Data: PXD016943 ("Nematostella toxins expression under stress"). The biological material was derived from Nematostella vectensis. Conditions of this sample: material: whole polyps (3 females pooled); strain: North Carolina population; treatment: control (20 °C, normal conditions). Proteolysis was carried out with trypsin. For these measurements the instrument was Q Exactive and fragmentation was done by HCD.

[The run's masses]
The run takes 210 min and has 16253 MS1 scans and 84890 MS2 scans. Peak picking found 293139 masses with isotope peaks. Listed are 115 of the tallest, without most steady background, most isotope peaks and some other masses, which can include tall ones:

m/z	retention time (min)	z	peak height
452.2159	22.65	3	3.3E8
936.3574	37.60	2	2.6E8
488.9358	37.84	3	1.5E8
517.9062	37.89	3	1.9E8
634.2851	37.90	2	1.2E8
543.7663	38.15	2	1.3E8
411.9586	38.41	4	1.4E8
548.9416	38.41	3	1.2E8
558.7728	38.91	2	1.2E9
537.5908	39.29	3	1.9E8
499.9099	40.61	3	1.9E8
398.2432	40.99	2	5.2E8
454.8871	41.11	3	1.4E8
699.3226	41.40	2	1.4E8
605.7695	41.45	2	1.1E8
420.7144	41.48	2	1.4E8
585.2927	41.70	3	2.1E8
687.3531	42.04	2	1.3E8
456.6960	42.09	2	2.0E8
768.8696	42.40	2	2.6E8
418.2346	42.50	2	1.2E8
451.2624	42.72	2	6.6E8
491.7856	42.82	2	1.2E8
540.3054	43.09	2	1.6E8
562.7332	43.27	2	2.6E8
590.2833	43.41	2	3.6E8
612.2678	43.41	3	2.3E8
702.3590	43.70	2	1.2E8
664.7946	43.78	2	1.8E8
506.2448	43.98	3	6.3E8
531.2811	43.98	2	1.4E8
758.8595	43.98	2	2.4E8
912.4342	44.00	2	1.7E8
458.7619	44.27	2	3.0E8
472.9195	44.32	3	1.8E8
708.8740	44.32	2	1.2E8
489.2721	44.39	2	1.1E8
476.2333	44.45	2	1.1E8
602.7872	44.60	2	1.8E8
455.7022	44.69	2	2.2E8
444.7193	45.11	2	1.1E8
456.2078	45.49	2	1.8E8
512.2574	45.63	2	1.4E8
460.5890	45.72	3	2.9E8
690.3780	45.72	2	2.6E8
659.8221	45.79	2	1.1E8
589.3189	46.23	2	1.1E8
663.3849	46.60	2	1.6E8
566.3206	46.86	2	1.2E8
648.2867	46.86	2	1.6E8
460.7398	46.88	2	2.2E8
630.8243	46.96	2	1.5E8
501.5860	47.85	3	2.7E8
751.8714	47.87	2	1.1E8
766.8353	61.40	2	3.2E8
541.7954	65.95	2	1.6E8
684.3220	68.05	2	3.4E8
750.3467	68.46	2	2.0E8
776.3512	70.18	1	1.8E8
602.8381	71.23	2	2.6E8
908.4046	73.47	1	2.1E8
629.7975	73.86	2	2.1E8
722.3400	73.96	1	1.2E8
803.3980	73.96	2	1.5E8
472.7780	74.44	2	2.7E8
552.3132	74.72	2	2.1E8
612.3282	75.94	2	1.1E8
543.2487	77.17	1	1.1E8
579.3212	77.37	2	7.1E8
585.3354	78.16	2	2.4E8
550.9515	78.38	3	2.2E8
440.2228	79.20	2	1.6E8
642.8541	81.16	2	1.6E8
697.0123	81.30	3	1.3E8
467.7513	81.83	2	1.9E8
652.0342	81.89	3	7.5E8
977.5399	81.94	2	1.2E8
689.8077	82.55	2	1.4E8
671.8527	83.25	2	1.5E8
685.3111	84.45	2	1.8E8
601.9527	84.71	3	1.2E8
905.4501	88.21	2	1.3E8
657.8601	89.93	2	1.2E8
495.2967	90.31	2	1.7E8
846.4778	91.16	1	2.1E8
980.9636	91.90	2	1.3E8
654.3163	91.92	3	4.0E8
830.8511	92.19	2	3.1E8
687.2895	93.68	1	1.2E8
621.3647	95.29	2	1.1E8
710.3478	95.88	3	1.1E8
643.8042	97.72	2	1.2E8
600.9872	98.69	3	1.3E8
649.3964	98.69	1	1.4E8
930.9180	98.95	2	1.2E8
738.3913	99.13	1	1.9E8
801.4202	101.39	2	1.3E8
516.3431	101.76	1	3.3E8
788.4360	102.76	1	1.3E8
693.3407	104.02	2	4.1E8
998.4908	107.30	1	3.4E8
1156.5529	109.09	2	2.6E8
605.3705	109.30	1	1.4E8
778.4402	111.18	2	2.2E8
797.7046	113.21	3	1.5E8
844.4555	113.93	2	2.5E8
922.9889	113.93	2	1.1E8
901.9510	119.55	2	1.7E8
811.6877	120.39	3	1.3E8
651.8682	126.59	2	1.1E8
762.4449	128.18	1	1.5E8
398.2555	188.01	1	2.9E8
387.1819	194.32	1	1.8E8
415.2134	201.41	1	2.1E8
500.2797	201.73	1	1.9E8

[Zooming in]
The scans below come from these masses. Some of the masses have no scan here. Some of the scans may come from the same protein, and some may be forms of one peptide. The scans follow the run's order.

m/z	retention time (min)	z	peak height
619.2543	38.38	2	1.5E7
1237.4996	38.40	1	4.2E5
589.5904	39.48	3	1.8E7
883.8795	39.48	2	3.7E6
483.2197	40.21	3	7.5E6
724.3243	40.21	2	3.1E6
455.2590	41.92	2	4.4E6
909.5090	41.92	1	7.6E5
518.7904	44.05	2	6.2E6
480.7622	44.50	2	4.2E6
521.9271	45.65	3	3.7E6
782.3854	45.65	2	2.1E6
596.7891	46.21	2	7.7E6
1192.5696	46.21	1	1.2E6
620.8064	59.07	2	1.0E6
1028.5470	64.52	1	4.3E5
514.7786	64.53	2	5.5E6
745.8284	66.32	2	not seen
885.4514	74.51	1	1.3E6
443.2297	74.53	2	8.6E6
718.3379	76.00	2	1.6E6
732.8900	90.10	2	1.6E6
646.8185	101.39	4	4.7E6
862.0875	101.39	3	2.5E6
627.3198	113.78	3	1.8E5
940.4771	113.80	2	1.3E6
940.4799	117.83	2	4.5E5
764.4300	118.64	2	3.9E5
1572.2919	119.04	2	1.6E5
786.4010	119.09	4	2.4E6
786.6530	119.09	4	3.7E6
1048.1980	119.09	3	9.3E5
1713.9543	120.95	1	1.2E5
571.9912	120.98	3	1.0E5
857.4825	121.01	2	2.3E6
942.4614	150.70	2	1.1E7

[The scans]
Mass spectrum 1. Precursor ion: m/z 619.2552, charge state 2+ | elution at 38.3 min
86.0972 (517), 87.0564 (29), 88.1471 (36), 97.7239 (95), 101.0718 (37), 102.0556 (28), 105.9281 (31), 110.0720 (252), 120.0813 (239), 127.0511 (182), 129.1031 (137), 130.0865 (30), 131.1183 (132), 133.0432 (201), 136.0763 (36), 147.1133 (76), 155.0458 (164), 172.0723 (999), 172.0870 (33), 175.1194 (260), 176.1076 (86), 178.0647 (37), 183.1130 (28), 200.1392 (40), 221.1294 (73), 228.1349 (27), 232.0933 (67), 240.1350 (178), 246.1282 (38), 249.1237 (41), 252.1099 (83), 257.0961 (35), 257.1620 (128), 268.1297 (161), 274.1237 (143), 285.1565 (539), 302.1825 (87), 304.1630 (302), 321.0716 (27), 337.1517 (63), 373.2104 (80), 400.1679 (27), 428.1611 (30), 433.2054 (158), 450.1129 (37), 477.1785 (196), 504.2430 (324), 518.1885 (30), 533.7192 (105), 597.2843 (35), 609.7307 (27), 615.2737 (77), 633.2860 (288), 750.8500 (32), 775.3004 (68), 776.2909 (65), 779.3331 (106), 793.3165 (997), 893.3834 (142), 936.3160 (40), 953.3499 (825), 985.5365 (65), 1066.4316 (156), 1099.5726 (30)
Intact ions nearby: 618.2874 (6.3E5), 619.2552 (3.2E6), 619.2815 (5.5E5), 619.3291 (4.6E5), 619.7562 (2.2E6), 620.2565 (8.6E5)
Interpretation: GNLC(cam)C(cam)EAEER - 0.99
Fragment matches: [(86.10, "imm L/I"), (87.06, "imm N"), (102.06, "imm E"), (133.04, "imm C(cam)"), (155.05, "b2-NH3"), (172.07, "b2"), (175.12, "y1"), (200.14, "internal NL-CO"), (228.13, "internal NL"), (246.13, "internal LC(cam)-CO"), (257.16, "a3"), (268.13, "b3-NH3"), (274.12, "internal LC(cam)"), (285.16, "b3"), (304.16, "y2"), (321.07, "internal C(cam)C(cam)"), (428.16, "b4-NH3"), (433.21, "y3"), (450.11, "internal C(cam)C(cam)E"), (477.18, "y7^2"), (504.24, "y4"), (533.72, "y8^2"), (615.27, "y5-H2O"), (633.29, "y5"), (775.30, "y6-H2O"), (776.29, "y6-NH3"), (793.32, "y6"), (936.32, "y7-NH3"), (953.35, "y7"), (1066.43, "y8")]

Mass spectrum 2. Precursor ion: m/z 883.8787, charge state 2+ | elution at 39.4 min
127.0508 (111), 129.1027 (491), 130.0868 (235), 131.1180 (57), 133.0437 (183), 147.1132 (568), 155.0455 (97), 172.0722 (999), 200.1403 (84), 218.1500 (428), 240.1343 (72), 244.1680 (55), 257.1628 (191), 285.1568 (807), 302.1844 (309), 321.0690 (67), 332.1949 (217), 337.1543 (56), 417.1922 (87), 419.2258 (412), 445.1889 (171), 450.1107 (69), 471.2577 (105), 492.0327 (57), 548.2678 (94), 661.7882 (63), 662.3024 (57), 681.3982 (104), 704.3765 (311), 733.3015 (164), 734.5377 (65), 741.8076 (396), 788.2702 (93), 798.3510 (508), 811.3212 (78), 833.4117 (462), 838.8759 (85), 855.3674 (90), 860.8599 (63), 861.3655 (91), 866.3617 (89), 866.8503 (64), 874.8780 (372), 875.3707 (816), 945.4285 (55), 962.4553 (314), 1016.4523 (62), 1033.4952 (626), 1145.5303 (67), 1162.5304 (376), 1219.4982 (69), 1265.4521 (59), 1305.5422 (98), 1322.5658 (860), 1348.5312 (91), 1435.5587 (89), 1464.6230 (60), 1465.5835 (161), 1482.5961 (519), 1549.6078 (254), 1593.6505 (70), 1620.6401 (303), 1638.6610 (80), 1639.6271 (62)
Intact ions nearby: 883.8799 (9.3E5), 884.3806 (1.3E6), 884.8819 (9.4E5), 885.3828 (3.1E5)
Relative to scan 1, the neutral mass is about 529.25 Da heavier. Shared peaks include that scan's b2 and b3. Shifted by that mass: scan 1's y1 to 704.38 (y6 here), y2 to 833.41 (y7 here), y3 to 962.46 (y8 here), y4 to 1033.50 (y9 here), y5 to 1162.53 (y10 here).
Interpretation: GNLC(cam)C(cam)EAEERESNAK - 0.99
Fragment matches: [(129.10, "y1-H2O"), (130.09, "y1-NH3"), (133.04, "imm C(cam)"), (147.11, "y1"), (155.05, "b2-NH3"), (172.07, "b2"), (200.14, "y2-H2O"), (218.15, "y2"), (257.16, "a3"), (285.16, "b3"), (321.07, "internal C(cam)C(cam)"), (332.19, "y3"), (417.19, "a4"), (419.23, "y4"), (445.19, "b4"), (450.11, "internal C(cam)C(cam)E"), (548.27, "y5"), (661.79, "y11^2"), (704.38, "y6"), (741.81, "y12^2"), (788.27, "b7-NH3"), (798.35, "y13^2"), (833.41, "y7"), (855.37, "y14^2"), (874.88, "precursor-H2O^2"), (875.37, "precursor-NH3^2"), (945.43, "y8-NH3"), (962.46, "y8"), (1033.50, "y9"), (1162.53, "y10"), (1219.50, "b10"), (1305.54, "y11-NH3"), (1322.57, "y11"), (1348.53, "b11"), (1435.56, "b12"), (1465.58, "y12-NH3"), (1482.60, "y12"), (1549.61, "b13"), (1620.64, "b14")]

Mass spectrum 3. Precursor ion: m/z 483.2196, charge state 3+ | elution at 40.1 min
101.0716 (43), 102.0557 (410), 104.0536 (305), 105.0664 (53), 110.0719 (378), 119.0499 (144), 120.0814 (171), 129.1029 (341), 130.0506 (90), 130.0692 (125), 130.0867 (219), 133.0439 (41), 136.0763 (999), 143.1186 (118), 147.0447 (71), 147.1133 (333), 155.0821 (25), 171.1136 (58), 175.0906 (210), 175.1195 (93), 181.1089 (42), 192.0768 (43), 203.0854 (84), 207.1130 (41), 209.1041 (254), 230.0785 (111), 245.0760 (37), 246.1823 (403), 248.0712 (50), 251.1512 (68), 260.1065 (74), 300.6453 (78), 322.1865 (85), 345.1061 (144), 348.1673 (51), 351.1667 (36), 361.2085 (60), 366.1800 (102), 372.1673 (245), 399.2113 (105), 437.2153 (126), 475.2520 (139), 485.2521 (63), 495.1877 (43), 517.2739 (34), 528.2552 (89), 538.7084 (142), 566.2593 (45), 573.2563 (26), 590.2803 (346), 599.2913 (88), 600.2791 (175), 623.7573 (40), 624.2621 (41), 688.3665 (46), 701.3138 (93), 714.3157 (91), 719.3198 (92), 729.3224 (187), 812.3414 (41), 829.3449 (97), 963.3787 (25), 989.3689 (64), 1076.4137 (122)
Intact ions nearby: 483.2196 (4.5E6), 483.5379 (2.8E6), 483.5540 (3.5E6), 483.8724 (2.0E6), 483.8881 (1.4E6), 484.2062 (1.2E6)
Interpretation: YAHLDEEDNDVK - 0.99
Fragment matches: [(102.06, "imm E"), (110.07, "imm H"), (129.10, "y1-H2O"), (130.09, "y1-NH3"), (136.08, "imm Y"), (147.11, "y1"), (181.11, "y3^2"), (207.11, "a2"), (209.10, "internal AH"), (230.08, "internal DN"), (245.08, "internal DE"), (246.18, "y2"), (251.15, "internal HL"), (300.65, "b5^2"), (322.19, "internal AHL"), (345.11, "internal DND"), (361.21, "y3"), (366.18, "internal HLD"), (372.17, "b3"), (437.22, "internal AHLD"), (475.25, "y4"), (485.25, "b4"), (573.26, "y5-NH3"), (590.28, "y5"), (600.28, "b5"), (701.31, "y6-H2O"), (719.32, "y6"), (729.32, "b6")]
Probably co-isolated: MAGLSC(cam)DDAESHR, charge 3, m/z 483.54; its peaks: y1 175.12, b2 203.09, b3 260.11, y3 399.21, y4 528.26, y5 599.29, y6 714.32, y7 829.34, y9 1076.41

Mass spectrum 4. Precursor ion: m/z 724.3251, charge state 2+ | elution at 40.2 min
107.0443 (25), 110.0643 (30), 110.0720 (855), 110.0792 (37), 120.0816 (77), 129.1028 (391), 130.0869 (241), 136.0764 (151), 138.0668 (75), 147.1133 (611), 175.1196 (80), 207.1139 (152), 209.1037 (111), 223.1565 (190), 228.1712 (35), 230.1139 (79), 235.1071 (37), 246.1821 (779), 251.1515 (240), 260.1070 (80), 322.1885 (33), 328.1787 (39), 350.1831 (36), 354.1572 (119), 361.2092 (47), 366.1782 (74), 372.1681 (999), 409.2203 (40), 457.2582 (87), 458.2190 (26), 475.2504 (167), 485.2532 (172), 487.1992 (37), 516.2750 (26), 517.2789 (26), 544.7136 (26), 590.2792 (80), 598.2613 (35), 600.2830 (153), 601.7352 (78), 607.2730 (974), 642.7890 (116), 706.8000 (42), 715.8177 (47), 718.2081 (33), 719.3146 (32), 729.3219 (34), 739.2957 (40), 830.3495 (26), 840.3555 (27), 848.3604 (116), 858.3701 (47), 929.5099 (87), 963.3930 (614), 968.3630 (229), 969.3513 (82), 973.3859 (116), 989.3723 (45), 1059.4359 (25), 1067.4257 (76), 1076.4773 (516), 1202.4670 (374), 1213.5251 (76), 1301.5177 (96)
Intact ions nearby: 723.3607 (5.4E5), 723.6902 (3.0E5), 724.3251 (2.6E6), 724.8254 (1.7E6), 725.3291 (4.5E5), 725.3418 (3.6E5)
The same neutral mass as scan 3, in a different charge state and at about the same time. Recurring here: scan 3's b5, b6, y1, y2, y3, y4, y5 and y6.
Interpretation: YAHLDEEDNDVK - 0.99
Fragment matches: [(110.07, "imm H"), (129.10, "y1-H2O"), (130.09, "y1-NH3"), (136.08, "imm Y"), (147.11, "y1"), (207.11, "a2"), (209.10, "internal AH"), (223.16, "internal HL-CO"), (228.17, "y2-H2O"), (235.11, "b2"), (246.18, "y2"), (251.15, "internal HL"), (322.19, "internal AHL"), (354.16, "b3-H2O"), (361.21, "y3"), (366.18, "internal HLD"), (372.17, "b3"), (457.26, "a4"), (458.22, "y4-NH3"), (475.25, "y4"), (485.25, "b4"), (487.20, "b8^2"), (590.28, "y5"), (598.26, "y10-H2O^2"), (600.28, "b5"), (601.74, "b10^2"), (607.27, "y10^2"), (642.79, "y11^2"), (715.82, "precursor-NH3^2"), (719.31, "y6"), (729.32, "b6"), (830.35, "y7-H2O"), (840.36, "b7-H2O"), (848.36, "y7"), (858.37, "b7"), (963.39, "y8"), (973.39, "b8"), (1059.44, "y9-NH3"), (1076.48, "y9"), (1202.47, "b10"), (1213.53, "y10"), (1301.52, "b11")]

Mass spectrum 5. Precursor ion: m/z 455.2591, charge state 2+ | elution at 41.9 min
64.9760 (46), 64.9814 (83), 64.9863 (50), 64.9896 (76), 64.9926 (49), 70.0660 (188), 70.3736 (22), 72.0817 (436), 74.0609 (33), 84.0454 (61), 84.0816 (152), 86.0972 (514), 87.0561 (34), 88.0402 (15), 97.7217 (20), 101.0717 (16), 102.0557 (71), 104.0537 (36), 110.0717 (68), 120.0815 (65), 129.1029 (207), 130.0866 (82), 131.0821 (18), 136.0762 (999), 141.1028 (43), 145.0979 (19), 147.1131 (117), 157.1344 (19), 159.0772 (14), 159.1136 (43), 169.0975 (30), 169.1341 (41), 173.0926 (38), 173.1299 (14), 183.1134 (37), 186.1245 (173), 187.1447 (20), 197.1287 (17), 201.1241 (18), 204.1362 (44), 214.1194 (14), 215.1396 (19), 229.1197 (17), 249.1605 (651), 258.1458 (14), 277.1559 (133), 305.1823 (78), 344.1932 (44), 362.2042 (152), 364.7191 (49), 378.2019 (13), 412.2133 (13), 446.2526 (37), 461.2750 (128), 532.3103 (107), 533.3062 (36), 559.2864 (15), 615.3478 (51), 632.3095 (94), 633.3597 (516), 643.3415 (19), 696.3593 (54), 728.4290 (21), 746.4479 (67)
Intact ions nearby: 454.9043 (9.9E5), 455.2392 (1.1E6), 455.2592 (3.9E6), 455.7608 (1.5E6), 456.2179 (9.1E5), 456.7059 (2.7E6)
Interpretation: YLTAVGTGK - 0.99
Fragment matches: [(72.08, "imm V"), (74.06, "imm T"), (84.08, "imm K-NH3"), (86.10, "imm L/I"), (129.10, "y1-H2O"), (130.09, "y1-NH3"), (131.08, "internal GT-CO"), (136.08, "imm Y"), (147.11, "y1"), (159.08, "internal GT"), (173.09, "y4-NH3^2"), (186.12, "y2-H2O"), (187.14, "internal LT-CO"), (197.13, "internal LT-H2O"), (204.14, "y2"), (215.14, "internal LT"), (249.16, "a2"), (258.15, "y6-NH3^2"), (277.16, "b2"), (305.18, "y3"), (344.19, "y4-H2O"), (362.20, "y4"), (364.72, "y8-H2O^2"), (378.20, "b3"), (446.25, "precursor-H2O^2"), (461.28, "y5"), (532.31, "y6"), (615.35, "y7-H2O"), (633.36, "y7"), (728.43, "y8-H2O"), (746.45, "y8")]

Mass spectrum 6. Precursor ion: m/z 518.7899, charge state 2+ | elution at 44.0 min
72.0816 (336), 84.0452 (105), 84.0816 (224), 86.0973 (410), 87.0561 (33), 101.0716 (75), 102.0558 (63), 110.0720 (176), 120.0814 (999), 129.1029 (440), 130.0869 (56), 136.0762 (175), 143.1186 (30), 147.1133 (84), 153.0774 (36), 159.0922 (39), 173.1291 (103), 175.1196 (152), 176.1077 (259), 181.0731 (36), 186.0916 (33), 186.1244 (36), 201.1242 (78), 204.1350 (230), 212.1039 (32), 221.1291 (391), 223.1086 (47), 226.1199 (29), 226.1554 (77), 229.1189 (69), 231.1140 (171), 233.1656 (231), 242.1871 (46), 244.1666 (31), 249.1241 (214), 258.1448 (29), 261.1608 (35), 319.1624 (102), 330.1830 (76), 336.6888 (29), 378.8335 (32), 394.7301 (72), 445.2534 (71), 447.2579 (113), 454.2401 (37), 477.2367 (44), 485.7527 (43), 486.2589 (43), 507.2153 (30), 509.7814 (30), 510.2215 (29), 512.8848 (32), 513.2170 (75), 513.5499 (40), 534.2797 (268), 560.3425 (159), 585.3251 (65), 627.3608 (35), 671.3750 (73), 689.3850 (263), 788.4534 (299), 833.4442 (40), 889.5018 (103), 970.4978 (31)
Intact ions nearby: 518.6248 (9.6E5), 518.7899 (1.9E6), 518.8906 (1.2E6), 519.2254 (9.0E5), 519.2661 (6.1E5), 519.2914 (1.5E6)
Interpretation: FTVEIKDGK - 0.99
Fragment matches: [(72.08, "imm V"), (84.05, "imm E-H2O"), (84.08, "imm K-NH3"), (86.10, "imm L/I"), (102.06, "imm E"), (120.08, "imm F"), (129.10, "y1-H2O"), (130.09, "y1-NH3"), (147.11, "y1"), (173.13, "internal TV-CO"), (186.12, "y2-H2O"), (201.12, "internal TV"), (204.14, "y2"), (221.13, "a2"), (229.12, "internal VE"), (231.11, "b2-H2O"), (242.19, "internal IK"), (249.12, "b2"), (319.16, "y3"), (330.18, "b3-H2O"), (394.73, "y7^2"), (445.25, "y8^2"), (447.26, "y4"), (477.24, "b4"), (486.26, "internal EIKD"), (509.78, "precursor-H2O^2"), (560.34, "y5"), (671.38, "y6-H2O"), (689.39, "y6"), (788.45, "y7"), (833.44, "b7"), (889.50, "y8")]

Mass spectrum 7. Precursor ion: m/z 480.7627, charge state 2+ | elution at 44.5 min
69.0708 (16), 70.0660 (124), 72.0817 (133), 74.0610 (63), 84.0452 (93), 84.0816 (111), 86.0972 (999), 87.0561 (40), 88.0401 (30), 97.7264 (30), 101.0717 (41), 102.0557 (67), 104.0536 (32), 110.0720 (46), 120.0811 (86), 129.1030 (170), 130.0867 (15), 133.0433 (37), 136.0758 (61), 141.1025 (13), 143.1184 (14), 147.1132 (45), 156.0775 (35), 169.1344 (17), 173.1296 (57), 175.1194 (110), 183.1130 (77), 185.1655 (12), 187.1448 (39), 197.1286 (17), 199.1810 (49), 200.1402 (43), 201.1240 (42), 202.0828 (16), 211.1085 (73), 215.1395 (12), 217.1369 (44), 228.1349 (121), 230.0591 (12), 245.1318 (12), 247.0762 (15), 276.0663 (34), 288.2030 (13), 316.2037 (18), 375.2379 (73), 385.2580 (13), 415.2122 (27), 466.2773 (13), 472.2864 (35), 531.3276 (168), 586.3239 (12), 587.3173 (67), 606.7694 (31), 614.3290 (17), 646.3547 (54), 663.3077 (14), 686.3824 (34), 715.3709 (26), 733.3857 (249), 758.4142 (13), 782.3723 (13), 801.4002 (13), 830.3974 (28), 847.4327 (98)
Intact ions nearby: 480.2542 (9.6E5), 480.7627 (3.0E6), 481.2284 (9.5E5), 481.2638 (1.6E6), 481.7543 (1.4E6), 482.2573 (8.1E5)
Interpretation: LNSDGVSLR - 0.99
Fragment matches: [(72.08, "imm V"), (86.10, "imm L/I"), (87.06, "imm N"), (88.04, "imm D"), (173.13, "internal SL-CO"), (175.12, "y1"), (183.11, "internal SL-H2O"), (200.14, "a2"), (201.12, "internal SL"), (202.08, "internal NS"), (211.11, "b2-NH3"), (228.13, "b2"), (288.20, "y2"), (375.24, "y3"), (415.21, "y8-H2O^2"), (531.33, "y5"), (646.35, "y6"), (715.37, "y7-H2O"), (733.39, "y7"), (830.40, "y8-NH3"), (847.43, "y8")]

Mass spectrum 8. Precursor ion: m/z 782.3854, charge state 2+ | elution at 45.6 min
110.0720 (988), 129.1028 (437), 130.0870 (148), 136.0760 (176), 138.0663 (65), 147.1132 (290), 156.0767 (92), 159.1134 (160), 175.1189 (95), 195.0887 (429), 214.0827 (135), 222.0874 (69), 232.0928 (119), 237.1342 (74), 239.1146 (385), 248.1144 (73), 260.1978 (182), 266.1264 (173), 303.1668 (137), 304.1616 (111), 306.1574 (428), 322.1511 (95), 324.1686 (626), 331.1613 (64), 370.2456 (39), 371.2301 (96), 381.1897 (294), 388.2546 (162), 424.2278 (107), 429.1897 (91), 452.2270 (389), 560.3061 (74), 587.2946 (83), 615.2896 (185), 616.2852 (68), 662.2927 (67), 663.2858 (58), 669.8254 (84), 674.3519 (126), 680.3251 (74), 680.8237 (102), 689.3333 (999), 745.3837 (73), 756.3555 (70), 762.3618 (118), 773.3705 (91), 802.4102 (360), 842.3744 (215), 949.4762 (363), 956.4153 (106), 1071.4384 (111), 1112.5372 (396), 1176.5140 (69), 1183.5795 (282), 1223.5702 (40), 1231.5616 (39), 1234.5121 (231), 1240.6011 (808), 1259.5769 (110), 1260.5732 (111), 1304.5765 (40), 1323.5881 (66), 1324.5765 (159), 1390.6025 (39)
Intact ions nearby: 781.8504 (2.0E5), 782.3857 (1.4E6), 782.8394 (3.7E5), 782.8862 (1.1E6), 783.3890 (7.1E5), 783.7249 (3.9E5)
Interpretation: SVHGAYFGANGDQLK - 0.99
Fragment matches: [(110.07, "imm H"), (129.10, "y1-H2O"), (130.09, "y1-NH3"), (136.08, "imm Y"), (147.11, "y1"), (159.11, "a2"), (195.09, "internal HG"), (237.13, "internal VH"), (260.20, "y2"), (266.13, "internal HGA"), (306.16, "b3-H2O"), (324.17, "b3"), (370.25, "y3-H2O"), (371.23, "y3-NH3"), (381.19, "b4"), (388.25, "y3"), (429.19, "internal HGAY"), (452.23, "b5"), (560.31, "y5"), (587.29, "a6"), (615.29, "b6"), (674.35, "y6"), (680.33, "y13-H2O^2"), (680.82, "y13-NH3^2"), (689.33, "y13^2"), (745.38, "y7"), (762.36, "b7"), (773.37, "precursor-H2O^2"), (802.41, "y8"), (949.48, "y9"), (1112.54, "y10"), (1176.51, "b12"), (1183.58, "y11"), (1223.57, "y12-NH3"), (1240.60, "y12"), (1304.58, "b13")]

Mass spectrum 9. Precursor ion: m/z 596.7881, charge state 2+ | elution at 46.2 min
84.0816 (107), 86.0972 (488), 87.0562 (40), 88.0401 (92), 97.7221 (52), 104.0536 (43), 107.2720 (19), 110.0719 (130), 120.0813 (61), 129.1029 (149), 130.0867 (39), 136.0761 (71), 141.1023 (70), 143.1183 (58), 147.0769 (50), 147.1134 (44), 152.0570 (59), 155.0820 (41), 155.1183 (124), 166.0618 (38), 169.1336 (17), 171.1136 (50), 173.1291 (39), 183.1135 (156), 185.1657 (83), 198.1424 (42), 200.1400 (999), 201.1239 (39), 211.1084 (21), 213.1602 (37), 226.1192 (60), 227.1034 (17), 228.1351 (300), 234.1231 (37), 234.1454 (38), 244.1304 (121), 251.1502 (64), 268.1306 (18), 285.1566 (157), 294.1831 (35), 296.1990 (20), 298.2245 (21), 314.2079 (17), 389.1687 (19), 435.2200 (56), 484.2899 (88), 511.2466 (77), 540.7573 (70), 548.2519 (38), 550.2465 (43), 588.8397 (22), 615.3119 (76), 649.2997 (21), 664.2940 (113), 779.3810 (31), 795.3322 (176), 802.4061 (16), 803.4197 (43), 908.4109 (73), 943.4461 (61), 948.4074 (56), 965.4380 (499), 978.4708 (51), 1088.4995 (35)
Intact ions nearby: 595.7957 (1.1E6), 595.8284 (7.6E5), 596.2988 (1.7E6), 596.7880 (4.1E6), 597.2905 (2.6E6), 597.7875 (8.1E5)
Interpretation: NIGLMNDNSSK - 0.99
Fragment matches: [(84.08, "imm K-NH3"), (86.10, "imm L/I"), (87.06, "a1"), (88.04, "imm D"), (104.05, "imm M"), (129.10, "y1-H2O"), (130.09, "y1-NH3"), (143.12, "internal IG-CO"), (147.11, "y1"), (171.11, "internal IG"), (200.14, "a2"), (211.11, "b2-NH3"), (228.14, "b2"), (234.15, "y2"), (268.13, "b3-NH3"), (285.16, "b3"), (389.17, "y7-H2O^2"), (435.22, "y4"), (550.25, "y5"), (664.29, "y6"), (795.33, "y7"), (908.41, "y8"), (948.41, "y9-NH3"), (965.44, "y9")]

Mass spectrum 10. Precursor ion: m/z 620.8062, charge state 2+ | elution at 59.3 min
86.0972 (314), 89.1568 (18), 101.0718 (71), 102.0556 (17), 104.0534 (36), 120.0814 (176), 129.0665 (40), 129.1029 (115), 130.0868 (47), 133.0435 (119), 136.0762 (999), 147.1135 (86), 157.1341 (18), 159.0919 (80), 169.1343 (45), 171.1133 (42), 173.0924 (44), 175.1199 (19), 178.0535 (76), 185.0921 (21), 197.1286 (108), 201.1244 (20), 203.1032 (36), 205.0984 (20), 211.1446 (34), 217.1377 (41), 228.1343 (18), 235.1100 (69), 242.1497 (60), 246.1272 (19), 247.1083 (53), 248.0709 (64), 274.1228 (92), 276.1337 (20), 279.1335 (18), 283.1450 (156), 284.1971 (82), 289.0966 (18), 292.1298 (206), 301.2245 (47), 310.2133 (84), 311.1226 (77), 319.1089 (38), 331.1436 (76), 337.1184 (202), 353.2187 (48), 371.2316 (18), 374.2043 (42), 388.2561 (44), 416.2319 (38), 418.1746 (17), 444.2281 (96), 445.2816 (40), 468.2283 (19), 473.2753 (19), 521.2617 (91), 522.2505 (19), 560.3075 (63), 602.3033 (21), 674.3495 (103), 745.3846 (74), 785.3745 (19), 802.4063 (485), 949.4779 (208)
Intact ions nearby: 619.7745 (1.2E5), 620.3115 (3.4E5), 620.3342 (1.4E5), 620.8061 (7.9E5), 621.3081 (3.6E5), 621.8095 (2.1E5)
Against scan 8, the neutral mass is about 323.16 Da lighter. Shared peaks include that scan's y1, y3, y5, y6, y7, y8 and y9. Moved by the same mass: that scan's b5 to 129.07 (b2 here), b6 to 292.13 (b3 here).
Interpretation: GAYFGANGDQLK - 0.99
Fragment matches: [(86.10, "imm L/I"), (101.07, "a2"), (120.08, "imm F"), (129.07, "b2"), (129.10, "y1-H2O"), (130.09, "y1-NH3"), (136.08, "imm Y"), (147.11, "y1"), (205.10, "internal FG"), (235.11, "internal AY"), (242.15, "internal QL"), (274.12, "b3-H2O"), (276.13, "internal FGA"), (292.13, "b3"), (371.23, "y3-NH3"), (388.26, "y3"), (560.31, "y5"), (674.35, "y6"), (745.38, "y7"), (785.37, "y8-NH3"), (802.41, "y8"), (949.48, "y9")]

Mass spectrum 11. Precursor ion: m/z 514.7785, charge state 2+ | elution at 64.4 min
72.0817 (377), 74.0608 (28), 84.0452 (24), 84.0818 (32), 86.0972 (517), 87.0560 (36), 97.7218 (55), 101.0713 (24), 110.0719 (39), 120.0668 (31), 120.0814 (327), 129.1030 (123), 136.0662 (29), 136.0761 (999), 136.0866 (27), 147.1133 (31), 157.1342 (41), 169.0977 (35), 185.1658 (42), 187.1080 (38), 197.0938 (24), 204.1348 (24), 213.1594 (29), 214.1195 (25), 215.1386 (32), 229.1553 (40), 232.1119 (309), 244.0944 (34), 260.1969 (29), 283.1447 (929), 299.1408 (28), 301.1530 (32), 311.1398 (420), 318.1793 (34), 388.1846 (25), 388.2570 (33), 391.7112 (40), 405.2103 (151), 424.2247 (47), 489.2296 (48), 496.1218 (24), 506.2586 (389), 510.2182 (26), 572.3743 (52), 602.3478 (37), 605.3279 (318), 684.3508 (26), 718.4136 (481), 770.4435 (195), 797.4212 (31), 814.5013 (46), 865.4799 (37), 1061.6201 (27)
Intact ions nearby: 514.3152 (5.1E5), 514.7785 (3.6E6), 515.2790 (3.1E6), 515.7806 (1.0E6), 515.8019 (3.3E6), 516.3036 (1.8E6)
Interpretation: YFLVTSNGK - 0.99
Fragment matches: [(72.08, "imm V"), (74.06, "imm T"), (84.08, "imm K-NH3"), (86.10, "imm L/I"), (87.06, "imm N"), (120.08, "imm F"), (129.10, "y1-H2O"), (136.08, "imm Y"), (147.11, "y1"), (185.17, "internal LV-CO"), (187.11, "y2-NH3"), (204.13, "y2"), (213.16, "internal LV"), (283.14, "a2"), (301.15, "y3-NH3"), (311.14, "b2"), (318.18, "y3"), (388.18, "y4-NH3"), (405.21, "y4"), (424.22, "b3"), (489.23, "y5-NH3"), (506.26, "y5"), (605.33, "y6"), (718.41, "y7"), (865.48, "y8")]

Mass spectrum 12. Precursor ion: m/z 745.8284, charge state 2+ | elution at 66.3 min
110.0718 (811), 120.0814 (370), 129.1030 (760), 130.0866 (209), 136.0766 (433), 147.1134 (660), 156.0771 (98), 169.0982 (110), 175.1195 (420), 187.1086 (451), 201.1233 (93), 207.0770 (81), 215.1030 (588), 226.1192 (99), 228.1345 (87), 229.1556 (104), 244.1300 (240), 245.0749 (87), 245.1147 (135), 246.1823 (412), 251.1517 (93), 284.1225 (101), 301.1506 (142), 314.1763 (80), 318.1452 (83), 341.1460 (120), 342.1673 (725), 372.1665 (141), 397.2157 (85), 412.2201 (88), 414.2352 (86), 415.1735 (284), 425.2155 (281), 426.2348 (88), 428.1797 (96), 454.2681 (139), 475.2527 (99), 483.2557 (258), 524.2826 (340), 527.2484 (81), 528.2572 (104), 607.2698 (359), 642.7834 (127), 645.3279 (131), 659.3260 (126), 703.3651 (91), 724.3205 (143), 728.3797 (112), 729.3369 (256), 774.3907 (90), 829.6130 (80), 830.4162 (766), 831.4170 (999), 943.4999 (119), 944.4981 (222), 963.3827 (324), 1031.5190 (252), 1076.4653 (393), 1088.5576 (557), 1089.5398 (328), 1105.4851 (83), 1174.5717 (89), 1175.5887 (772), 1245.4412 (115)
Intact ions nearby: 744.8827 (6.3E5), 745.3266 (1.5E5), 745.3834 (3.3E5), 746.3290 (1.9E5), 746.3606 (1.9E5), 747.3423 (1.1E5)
Compared with scan 3, this peptide measures about 43.01 Da heavier. Recurring here: scan 3's y1, y2 and y4. Moved by the same mass: scan 3's b3 to 415.17, b4 to 528.26.
Interpretation: (carb)-YAHLDEEDNDVK - 0.90
Fragment matches: [(110.07, "imm H"), (129.10, "y1-H2O"), (130.09, "y1-NH3"), (136.08, "imm Y"), (147.11, "y1"), (207.08, "b1"), (229.16, "y2-NH3"), (246.18, "y2"), (415.17, "b3"), (475.25, "y4"), (528.26, "b4"), (607.27, "y10^2"), (642.78, "y11^2"), (963.38, "y8"), (1076.47, "y9")]

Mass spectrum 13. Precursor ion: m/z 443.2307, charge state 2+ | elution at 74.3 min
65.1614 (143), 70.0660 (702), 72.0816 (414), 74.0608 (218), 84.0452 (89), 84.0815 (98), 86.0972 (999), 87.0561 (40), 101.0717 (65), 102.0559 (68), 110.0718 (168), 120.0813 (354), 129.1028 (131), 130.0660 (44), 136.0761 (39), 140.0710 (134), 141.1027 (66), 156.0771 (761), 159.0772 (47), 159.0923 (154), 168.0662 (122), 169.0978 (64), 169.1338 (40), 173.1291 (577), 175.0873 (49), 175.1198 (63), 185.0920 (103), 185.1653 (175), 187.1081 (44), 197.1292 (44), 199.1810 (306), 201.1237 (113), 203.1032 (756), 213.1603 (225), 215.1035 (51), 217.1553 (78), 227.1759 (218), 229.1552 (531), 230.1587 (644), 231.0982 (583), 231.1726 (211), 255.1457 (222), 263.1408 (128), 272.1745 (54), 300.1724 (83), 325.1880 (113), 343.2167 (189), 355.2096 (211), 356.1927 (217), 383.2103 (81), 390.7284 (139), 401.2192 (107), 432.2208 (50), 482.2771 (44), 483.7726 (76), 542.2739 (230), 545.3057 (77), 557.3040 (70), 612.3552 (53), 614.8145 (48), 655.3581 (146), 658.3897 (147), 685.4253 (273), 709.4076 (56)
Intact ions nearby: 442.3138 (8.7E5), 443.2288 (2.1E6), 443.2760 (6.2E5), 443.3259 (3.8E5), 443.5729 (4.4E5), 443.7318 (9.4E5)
Interpretation: TELWTVH - 0.98
Fragment matches: [(72.08, "imm V"), (74.06, "a1"), (84.05, "imm E-H2O"), (86.10, "imm L/I"), (102.06, "imm E"), (110.07, "imm H"), (156.08, "y1"), (159.09, "imm W"), (203.10, "a2"), (231.10, "b2"), (255.15, "y2"), (356.19, "y3"), (383.21, "internal LWT-H2O"), (401.22, "internal LWT"), (542.27, "y4"), (655.36, "y5")]

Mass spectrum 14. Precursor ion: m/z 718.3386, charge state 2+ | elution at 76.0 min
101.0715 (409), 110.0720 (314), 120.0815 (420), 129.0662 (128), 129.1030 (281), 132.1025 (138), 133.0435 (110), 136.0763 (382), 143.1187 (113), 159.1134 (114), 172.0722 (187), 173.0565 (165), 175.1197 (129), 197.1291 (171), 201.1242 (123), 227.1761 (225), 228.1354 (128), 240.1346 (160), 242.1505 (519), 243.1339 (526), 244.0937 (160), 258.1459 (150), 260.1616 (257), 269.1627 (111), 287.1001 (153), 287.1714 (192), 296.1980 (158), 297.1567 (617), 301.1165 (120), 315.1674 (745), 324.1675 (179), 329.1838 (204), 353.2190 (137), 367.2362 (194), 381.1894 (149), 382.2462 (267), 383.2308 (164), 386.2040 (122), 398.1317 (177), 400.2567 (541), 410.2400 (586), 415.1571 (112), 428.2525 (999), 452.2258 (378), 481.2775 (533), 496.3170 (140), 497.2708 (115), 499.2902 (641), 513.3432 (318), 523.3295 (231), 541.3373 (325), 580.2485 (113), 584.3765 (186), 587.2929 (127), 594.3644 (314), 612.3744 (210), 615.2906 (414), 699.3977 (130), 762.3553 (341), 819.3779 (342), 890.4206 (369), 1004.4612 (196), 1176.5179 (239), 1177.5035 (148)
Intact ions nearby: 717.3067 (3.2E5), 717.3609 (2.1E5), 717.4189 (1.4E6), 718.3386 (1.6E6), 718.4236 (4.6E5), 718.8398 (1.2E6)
Against scan 8, this peptide measures about 128.09 Da lighter. Recurring here: scan 8's b3, b4, b5, b6, b7 and b12. Shifted by that mass: scan 8's y2 to 132.10 (y1 here), y3 to 260.16 (y2 here).
Interpretation: SVHGAYFGANGDQL - 0.99
Fragment matches: [(101.07, "imm Q"), (110.07, "imm H"), (120.08, "imm F"), (132.10, "y1"), (136.08, "imm Y"), (159.11, "a2"), (242.15, "y2-H2O"), (243.13, "y2-NH3"), (260.16, "y2"), (287.10, "internal NGD"), (301.12, "internal GDQ"), (324.17, "b3"), (381.19, "b4"), (415.16, "internal NGDQ"), (452.23, "b5"), (580.25, "b12-NH3^2"), (587.29, "a6"), (615.29, "b6"), (762.36, "b7"), (819.38, "b8"), (890.42, "b9"), (1004.46, "b10"), (1176.52, "b12")]

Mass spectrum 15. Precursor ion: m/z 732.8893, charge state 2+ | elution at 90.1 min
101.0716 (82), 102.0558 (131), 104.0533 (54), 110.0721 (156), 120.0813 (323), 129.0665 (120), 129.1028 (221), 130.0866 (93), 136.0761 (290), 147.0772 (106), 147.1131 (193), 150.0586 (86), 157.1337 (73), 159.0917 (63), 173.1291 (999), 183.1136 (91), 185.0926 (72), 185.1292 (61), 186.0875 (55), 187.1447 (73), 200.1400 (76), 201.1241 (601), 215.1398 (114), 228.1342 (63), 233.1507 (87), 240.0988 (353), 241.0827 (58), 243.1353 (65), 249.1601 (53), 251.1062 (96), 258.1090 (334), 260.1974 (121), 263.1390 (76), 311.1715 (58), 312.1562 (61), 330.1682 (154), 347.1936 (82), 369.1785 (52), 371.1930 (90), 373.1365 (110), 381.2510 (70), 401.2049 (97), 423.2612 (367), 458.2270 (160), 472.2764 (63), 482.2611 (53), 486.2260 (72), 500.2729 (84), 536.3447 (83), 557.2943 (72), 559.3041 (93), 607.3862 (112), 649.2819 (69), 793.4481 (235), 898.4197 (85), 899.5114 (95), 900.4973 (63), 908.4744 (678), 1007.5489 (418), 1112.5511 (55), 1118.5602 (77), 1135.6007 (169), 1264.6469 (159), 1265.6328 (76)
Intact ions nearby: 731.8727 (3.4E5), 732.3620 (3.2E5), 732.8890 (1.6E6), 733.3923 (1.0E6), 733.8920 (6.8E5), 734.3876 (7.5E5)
Interpretation: SLEQVDGEAIYLK - 0.99
Fragment matches: [(101.07, "imm Q"), (102.06, "imm E"), (129.10, "y1-H2O"), (130.09, "y1-NH3"), (136.08, "imm Y"), (147.11, "y1"), (157.13, "internal AI-CO"), (173.13, "a2"), (183.11, "b2-H2O"), (185.13, "internal AI"), (200.14, "internal QV-CO"), (201.12, "b2"), (215.14, "internal LE-CO"), (228.13, "internal QV"), (240.10, "internal EQ-H2O"), (243.14, "internal LE"), (258.11, "internal EQ"), (260.20, "y2"), (312.16, "b3-H2O"), (330.17, "b3"), (371.19, "internal LEQ"), (373.14, "internal DGEA"), (423.26, "y3"), (458.23, "b4"), (536.34, "y4"), (557.29, "b5"), (559.30, "y10-H2O^2"), (607.39, "y5"), (793.45, "y7"), (908.47, "y8"), (1007.55, "y9"), (1135.60, "y10"), (1264.65, "y11")]

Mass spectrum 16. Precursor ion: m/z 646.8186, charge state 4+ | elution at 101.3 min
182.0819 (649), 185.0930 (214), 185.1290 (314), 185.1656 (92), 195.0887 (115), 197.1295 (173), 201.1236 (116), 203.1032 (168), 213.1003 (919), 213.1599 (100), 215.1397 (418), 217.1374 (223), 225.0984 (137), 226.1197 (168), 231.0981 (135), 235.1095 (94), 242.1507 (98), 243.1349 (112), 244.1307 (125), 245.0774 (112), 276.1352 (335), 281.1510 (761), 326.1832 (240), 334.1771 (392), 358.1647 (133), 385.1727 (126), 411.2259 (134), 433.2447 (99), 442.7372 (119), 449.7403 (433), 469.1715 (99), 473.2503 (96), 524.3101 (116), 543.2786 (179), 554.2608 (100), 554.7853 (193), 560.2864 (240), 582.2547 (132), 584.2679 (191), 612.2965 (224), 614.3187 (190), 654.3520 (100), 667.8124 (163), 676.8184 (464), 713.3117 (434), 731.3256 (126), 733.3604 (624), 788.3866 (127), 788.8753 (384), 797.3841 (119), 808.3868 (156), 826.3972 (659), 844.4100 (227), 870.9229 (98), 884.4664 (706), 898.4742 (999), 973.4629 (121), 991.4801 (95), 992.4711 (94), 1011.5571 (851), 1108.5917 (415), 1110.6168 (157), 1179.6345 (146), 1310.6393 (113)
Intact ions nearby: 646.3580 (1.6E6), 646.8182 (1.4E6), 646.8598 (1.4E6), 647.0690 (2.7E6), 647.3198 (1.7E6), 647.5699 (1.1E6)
Interpretation: ETAGKDELFQLEDSHPQVSFIGH - 0.99
Fragment matches: [(195.09, "y2-H2O"), (203.10, "a2"), (213.10, "y2"), (215.14, "internal EL-CO"), (225.10, "internal SH"), (226.12, "internal PQ"), (231.10, "b2"), (235.11, "internal SF"), (242.15, "internal QL"), (243.13, "internal EL"), (244.13, "b5^2"), (245.08, "internal DE"), (276.14, "internal FQ"), (326.18, "y3"), (334.18, "internal VSF"), (358.16, "internal DEL"), (442.74, "y8^2"), (469.17, "internal EDSH"), (473.25, "y4"), (554.79, "y10^2"), (560.29, "y5"), (584.27, "b6-H2O"), (612.30, "y11^2"), (667.81, "y12-H2O^2"), (676.82, "y12^2"), (713.31, "b7-H2O"), (731.33, "b7"), (733.36, "y13^2"), (788.39, "y14-H2O^2"), (788.88, "y14-NH3^2"), (797.38, "y14^2"), (826.40, "b8-H2O"), (844.41, "b8"), (870.92, "y15^2"), (884.47, "y8"), (973.46, "b9-H2O"), (991.48, "b9")]

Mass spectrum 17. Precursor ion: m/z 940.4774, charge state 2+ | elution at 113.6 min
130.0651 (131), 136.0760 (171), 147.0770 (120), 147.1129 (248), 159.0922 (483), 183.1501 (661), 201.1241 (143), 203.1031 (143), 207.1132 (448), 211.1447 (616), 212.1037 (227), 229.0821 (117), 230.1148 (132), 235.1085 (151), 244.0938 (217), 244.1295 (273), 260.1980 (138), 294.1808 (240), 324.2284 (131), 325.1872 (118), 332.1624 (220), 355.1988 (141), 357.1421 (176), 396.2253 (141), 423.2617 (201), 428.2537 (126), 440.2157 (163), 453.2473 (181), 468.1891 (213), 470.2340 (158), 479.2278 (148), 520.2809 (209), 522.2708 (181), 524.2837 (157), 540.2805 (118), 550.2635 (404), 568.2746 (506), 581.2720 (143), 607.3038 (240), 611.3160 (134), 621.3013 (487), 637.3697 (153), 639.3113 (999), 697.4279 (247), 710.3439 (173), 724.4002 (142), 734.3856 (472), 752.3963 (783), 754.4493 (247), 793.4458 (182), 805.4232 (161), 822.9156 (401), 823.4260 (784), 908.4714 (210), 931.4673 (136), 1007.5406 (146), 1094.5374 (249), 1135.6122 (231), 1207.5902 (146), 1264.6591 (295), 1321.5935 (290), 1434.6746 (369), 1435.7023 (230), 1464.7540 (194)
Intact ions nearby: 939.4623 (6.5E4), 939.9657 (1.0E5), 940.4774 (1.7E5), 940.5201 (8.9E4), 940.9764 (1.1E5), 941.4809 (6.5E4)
Relative to scan 15, the neutral mass is about 415.18 Da heavier. The peaks in common include that scan's y1, y2, y3, y7, y8, y9, y10 and y11.
Interpretation: QTWSLEQVDGEAIYLK - 0.90
Fragment matches: [(136.08, "imm Y"), (147.11, "y1"), (159.09, "imm W"), (212.10, "b2-H2O"), (230.11, "b2"), (260.20, "y2"), (423.26, "y3"), (793.45, "y7"), (908.47, "y8"), (931.47, "precursor-H2O^2"), (1007.54, "y9"), (1135.61, "y10"), (1264.66, "y11"), (1464.75, "y13")]

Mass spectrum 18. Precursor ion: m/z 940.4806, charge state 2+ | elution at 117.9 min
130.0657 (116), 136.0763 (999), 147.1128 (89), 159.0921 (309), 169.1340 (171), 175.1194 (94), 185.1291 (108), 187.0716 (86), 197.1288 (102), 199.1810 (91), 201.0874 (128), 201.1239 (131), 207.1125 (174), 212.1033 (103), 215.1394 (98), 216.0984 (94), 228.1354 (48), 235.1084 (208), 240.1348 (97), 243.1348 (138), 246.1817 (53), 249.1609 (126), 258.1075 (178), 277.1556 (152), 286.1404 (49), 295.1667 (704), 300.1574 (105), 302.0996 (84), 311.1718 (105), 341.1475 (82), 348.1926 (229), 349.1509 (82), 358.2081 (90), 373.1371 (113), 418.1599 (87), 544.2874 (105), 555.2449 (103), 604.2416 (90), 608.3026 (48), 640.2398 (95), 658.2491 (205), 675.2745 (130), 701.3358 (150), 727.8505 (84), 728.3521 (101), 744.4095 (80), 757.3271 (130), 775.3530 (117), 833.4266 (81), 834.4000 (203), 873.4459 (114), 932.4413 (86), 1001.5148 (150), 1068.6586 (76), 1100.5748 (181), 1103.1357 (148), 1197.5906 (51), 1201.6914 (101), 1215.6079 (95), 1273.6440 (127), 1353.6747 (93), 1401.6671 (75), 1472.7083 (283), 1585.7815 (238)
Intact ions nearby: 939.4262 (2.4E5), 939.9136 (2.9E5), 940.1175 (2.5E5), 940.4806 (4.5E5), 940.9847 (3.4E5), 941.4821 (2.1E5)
Interpretation: KQTWSLEQVDGEAIYL - 0.99
Fragment matches: [(136.08, "imm Y"), (159.09, "imm W"), (185.13, "internal AI"), (187.07, "internal GE"), (201.09, "internal EA"), (201.12, "internal SL"), (215.14, "internal LE-CO"), (228.14, "internal QV"), (240.13, "b2-NH3"), (243.13, "internal LE"), (258.11, "internal EQ"), (277.16, "y2-H2O"), (295.17, "y2"), (302.10, "internal DGE"), (348.19, "internal AIY"), (358.21, "b3"), (373.14, "internal DGEA"), (544.29, "b4"), (608.30, "b10^2"), (701.34, "b12^2"), (727.85, "b13-H2O^2"), (728.35, "b13-NH3^2"), (744.41, "b6"), (873.45, "b7"), (1001.51, "b8"), (1100.57, "b9"), (1197.59, "b10-H2O"), (1215.61, "b10"), (1401.67, "b12"), (1472.71, "b13"), (1585.78, "b14")]

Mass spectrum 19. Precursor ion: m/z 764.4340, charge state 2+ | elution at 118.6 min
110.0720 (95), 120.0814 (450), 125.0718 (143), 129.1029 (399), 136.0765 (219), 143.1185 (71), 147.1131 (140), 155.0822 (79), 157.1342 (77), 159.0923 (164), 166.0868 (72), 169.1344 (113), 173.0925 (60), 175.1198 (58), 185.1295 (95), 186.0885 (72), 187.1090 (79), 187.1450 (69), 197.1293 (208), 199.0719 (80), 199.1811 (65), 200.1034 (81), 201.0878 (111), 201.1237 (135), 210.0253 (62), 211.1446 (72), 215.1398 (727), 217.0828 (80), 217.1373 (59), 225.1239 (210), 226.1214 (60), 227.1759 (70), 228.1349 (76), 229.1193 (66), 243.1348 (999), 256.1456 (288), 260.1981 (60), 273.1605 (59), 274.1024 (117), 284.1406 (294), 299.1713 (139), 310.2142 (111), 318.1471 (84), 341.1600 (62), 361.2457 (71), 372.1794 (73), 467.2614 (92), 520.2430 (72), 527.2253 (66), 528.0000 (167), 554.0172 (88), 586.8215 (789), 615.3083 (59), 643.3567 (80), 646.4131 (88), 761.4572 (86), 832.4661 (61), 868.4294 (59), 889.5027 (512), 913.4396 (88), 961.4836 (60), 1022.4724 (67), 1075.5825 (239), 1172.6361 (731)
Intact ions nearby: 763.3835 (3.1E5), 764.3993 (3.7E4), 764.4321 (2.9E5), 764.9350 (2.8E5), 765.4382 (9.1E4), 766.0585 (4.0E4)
Interpretation: ELIPWGADATITLK - 0.99
Fragment matches: [(129.10, "y1-H2O"), (147.11, "y1"), (155.08, "internal AT-H2O"), (159.09, "imm W"), (173.09, "internal AT"), (199.18, "internal LI-CO"), (211.14, "internal IP"), (215.14, "a2"), (225.12, "b2-H2O"), (227.18, "internal LI"), (243.13, "b2"), (256.15, "internal PW-CO"), (260.20, "y2"), (284.14, "internal PW"), (341.16, "internal PWG"), (361.25, "y3"), (527.23, "internal PWGAD"), (586.82, "y11^2"), (646.41, "y6"), (889.50, "y9"), (1075.58, "y10"), (1172.64, "y11")]

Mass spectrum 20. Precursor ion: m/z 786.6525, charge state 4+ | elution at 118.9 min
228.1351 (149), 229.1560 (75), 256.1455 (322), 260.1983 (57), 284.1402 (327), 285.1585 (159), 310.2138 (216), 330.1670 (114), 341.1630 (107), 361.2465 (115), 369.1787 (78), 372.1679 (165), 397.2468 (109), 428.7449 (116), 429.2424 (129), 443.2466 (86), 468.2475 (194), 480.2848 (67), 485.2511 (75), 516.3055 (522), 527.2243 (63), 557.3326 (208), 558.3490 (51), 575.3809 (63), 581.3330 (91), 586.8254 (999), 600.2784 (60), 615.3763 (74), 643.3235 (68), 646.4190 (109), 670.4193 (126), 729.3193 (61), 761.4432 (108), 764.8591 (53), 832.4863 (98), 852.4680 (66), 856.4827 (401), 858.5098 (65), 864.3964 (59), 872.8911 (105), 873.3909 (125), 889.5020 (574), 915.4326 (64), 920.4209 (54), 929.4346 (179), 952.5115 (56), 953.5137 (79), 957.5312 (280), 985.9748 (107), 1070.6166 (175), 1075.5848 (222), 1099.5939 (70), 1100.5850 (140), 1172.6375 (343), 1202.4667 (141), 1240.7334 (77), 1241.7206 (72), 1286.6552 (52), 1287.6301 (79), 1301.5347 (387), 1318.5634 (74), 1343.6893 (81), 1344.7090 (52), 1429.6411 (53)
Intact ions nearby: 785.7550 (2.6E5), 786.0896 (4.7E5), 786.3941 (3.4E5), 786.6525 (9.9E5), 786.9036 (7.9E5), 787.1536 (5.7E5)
Interpretation: YAHLDEEDNDVKVSELIPWGADATITLK via the M+1 peak - 0.99
Fragment matches: [(229.16, "y4-NH3^2"), (256.15, "internal PW-CO"), (260.20, "y2"), (284.14, "internal PW"), (330.17, "internal SEL"), (341.16, "internal PWG"), (361.25, "y3"), (372.17, "b3"), (485.25, "b4"), (527.22, "internal PWGAD"), (558.35, "y5-NH3"), (575.38, "y5"), (586.83, "y11^2"), (600.28, "b5"), (646.42, "y6"), (729.32, "b6"), (761.44, "y7"), (764.86, "b13^2"), (832.49, "y8"), (872.89, "b15^2"), (873.39, "b15^2 isotope"), (889.50, "y9"), (920.42, "b16-H2O^2"), (929.43, "b16^2"), (985.97, "b17^2"), (1075.58, "y10"), (1172.64, "y11"), (1202.47, "b10"), (1301.53, "b11"), (1429.64, "b12")]

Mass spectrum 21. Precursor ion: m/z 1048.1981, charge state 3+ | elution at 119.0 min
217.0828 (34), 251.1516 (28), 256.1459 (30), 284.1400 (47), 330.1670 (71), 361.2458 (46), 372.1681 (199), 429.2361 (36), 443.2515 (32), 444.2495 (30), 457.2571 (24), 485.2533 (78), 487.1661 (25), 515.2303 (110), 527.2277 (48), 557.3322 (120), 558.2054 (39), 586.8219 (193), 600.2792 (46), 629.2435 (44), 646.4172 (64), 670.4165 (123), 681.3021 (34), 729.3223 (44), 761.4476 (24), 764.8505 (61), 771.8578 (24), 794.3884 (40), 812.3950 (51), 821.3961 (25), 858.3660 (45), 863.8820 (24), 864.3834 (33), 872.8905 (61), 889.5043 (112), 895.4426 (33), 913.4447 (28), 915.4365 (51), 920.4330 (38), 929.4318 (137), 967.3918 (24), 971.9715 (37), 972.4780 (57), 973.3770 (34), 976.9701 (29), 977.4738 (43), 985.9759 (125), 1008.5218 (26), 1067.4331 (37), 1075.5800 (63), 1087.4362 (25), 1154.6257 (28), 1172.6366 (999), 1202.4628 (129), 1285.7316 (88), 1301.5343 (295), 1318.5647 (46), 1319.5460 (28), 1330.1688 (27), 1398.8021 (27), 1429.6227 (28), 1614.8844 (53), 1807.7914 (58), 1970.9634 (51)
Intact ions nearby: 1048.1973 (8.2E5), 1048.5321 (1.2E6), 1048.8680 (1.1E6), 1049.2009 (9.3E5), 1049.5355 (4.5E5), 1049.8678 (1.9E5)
Relative to scan 19, the neutral mass is about 1614.72 Da heavier. The peaks in common include that scan's y3, y6, y9, y10, y11 and y11^2.
Interpretation: YAHLDEEDNDVKVSELIPWGADATITLK - 0.99
Fragment matches: [(217.08, "internal SE"), (251.15, "internal HL"), (256.15, "internal PW-CO"), (284.14, "internal PW"), (330.17, "internal SEL"), (361.25, "y3"), (372.17, "b3"), (429.24, "internal VSEL"), (443.25, "internal SELI"), (444.25, "internal KVSE"), (457.26, "a4"), (485.25, "b4"), (527.23, "internal PWGAD"), (586.82, "y11^2"), (600.28, "b5"), (646.42, "y6"), (729.32, "b6"), (761.45, "y7"), (764.85, "b13^2"), (858.37, "b7"), (863.88, "b15-H2O^2"), (864.38, "b15-NH3^2"), (872.89, "b15^2"), (889.50, "y9"), (920.43, "b16-H2O^2"), (929.43, "b16^2"), (976.97, "b17-H2O^2"), (977.47, "b17-H2O^2 isotope"), (985.98, "b17^2"), (1075.58, "y10"), (1087.44, "b9"), (1154.63, "y11-H2O"), (1172.64, "y11"), (1202.46, "b10"), (1285.73, "y12"), (1301.53, "b11"), (1398.80, "y13"), (1429.62, "b12"), (1614.88, "y15")]

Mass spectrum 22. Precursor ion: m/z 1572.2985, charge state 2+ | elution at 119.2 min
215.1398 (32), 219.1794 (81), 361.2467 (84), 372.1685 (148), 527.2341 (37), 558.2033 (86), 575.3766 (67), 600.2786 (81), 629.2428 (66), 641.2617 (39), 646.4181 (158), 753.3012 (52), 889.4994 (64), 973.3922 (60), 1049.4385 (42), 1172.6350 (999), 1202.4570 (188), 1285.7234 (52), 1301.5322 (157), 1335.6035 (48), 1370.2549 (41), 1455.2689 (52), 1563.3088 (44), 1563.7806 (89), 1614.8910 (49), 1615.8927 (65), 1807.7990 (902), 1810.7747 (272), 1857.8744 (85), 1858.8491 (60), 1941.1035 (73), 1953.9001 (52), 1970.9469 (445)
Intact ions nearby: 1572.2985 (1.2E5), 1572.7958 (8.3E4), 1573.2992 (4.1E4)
Interpretation: YAHLDEEDNDVKVSELIPWGADATITLK via the M+1 peak - 0.90
Fragment matches: [(215.14, "internal TI"), (361.25, "y3"), (372.17, "b3"), (575.38, "y5"), (600.28, "b5"), (646.42, "y6"), (889.50, "y9"), (973.39, "b8"), (1172.64, "y11"), (1202.46, "b10"), (1285.72, "y12"), (1301.53, "b11"), (1614.89, "y15"), (1615.89, "y15 isotope"), (1857.87, "b16"), (1941.10, "y18"), (1953.90, "b17-NH3"), (1970.95, "b17")]

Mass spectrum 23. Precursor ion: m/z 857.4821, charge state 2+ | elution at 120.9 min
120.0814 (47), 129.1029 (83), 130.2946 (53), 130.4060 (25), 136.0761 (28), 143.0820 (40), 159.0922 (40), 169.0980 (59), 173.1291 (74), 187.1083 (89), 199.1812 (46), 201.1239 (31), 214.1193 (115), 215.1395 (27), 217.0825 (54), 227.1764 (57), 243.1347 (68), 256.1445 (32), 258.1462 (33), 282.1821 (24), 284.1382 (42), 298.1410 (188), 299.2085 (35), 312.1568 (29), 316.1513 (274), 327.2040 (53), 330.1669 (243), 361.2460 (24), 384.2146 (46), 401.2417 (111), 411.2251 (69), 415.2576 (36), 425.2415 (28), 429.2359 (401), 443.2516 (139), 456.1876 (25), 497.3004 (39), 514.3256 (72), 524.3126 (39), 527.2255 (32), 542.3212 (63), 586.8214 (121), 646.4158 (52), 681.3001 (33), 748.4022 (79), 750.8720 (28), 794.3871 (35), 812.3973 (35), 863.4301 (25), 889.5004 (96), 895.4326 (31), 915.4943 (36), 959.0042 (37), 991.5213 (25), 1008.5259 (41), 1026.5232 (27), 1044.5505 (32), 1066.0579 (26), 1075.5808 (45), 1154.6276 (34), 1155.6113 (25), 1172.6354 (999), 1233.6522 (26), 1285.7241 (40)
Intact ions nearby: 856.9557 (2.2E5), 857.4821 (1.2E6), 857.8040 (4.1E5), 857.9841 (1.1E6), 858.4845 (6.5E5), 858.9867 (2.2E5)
Relative to scan 19, this peptide measures about 186.10 Da heavier. Recurring here: scan 19's y3, y6, y9, y10, y11 and y11^2. Shifted by that mass: scan 19's b2 to 429.24 (b4 here).
Interpretation: VSELIPWGADATITLK - 0.99
Fragment matches: [(129.10, "y1-H2O"), (159.09, "imm W"), (169.10, "b2-H2O"), (187.11, "b2"), (199.18, "internal LI-CO"), (215.14, "internal TI"), (217.08, "internal SE"), (227.18, "internal LI"), (243.13, "internal EL"), (256.14, "internal PW-CO"), (284.14, "internal PW"), (298.14, "b3-H2O"), (312.16, "internal SEL-H2O"), (316.15, "b3"), (330.17, "internal SEL"), (361.25, "y3"), (401.24, "a4"), (411.23, "b4-H2O"), (429.24, "b4"), (443.25, "internal SELI"), (514.33, "a5"), (524.31, "b5-H2O"), (527.23, "internal PWGAD"), (542.32, "b5"), (586.82, "y11^2"), (646.42, "y6"), (889.50, "y9"), (1075.58, "y10"), (1154.63, "y11-H2O"), (1155.61, "y11-NH3"), (1172.64, "y11"), (1285.72, "y12")]

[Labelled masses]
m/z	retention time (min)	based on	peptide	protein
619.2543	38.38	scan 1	GNLC(cam)C(cam)EAEER	Fascin (A7RUD3)
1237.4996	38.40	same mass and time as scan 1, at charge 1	GNLC(cam)C(cam)EAEER	Fascin (A7RUD3)
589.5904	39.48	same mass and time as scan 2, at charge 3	GNLC(cam)C(cam)EAEERESNAK	Fascin (A7RUD3)
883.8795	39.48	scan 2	GNLC(cam)C(cam)EAEERESNAK	Fascin (A7RUD3)
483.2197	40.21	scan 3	YAHLDEEDNDVK	Fascin (A7RUD3)
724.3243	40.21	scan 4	YAHLDEEDNDVK	Fascin (A7RUD3)
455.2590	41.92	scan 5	YLTAVGTGK	Fascin (A7RUD3)
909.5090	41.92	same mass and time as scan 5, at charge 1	YLTAVGTGK	Fascin (A7RUD3)
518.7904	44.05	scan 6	FTVEIKDGK	Fascin (A7RUD3)
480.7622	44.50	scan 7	LNSDGVSLR	Fascin (A7RUD3)
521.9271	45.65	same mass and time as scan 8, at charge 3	SVHGAYFGANGDQLK	Fascin (A7RUD3)
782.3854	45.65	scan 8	SVHGAYFGANGDQLK	Fascin (A7RUD3)
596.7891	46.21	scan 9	NIGLMNDNSSK	Fascin (A7RUD3)
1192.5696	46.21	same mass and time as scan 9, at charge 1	NIGLMNDNSSK	Fascin (A7RUD3)
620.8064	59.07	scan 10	GAYFGANGDQLK	Fascin (A7RUD3)
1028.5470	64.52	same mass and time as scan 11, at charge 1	YFLVTSNGK	Fascin (A7RUD3)
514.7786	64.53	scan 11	YFLVTSNGK	Fascin (A7RUD3)
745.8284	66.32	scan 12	(carb)-YAHLDEEDNDVK	Fascin (A7RUD3)
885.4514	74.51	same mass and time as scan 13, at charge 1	TELWTVH	Fascin (A7RUD3)
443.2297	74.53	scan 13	TELWTVH	Fascin (A7RUD3)
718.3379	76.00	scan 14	SVHGAYFGANGDQL	Fascin (A7RUD3)
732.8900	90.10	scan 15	SLEQVDGEAIYLK	Fascin (A7RUD3)
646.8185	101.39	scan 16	ETAGKDELFQLEDSHPQVSFIGH	Fascin (A7RUD3)
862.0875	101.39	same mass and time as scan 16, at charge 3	ETAGKDELFQLEDSHPQVSFIGH	Fascin (A7RUD3)
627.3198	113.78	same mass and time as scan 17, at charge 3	QTWSLEQVDGEAIYLK	Fascin (A7RUD3)
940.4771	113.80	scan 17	QTWSLEQVDGEAIYLK	Fascin (A7RUD3)
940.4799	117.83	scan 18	KQTWSLEQVDGEAIYL	Fascin (A7RUD3)
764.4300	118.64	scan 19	ELIPWGADATITLK	Fascin (A7RUD3)
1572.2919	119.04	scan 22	YAHLDEEDNDVKVSELIPWGADATITLK via the M+1 peak	Fascin (A7RUD3)
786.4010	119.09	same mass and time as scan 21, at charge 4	YAHLDEEDNDVKVSELIPWGADATITLK	Fascin (A7RUD3)
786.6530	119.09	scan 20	YAHLDEEDNDVKVSELIPWGADATITLK via the M+1 peak	Fascin (A7RUD3)
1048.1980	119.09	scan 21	YAHLDEEDNDVKVSELIPWGADATITLK	Fascin (A7RUD3)
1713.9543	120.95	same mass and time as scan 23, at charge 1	VSELIPWGADATITLK	Fascin (A7RUD3)
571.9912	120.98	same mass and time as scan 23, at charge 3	VSELIPWGADATITLK	Fascin (A7RUD3)
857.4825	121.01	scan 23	VSELIPWGADATITLK	Fascin (A7RUD3)
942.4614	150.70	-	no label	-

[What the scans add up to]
- Scans 1, 2, 3, 4, 5, 6, 7, 8, 9, 10, 11, 12, 13, 14, 15, 16, 17, 18, 19, 20, 21, 22 and 23: 19 peptides of Fascin (NEMVEDRAFT_v1g182068, A7RUD3). These scans cover residues 8-18, 29-37, 39-55, 68-91, 96-110, 118-124, 141-168, 174-182, 218-226 and 232-254 of its 488 residues.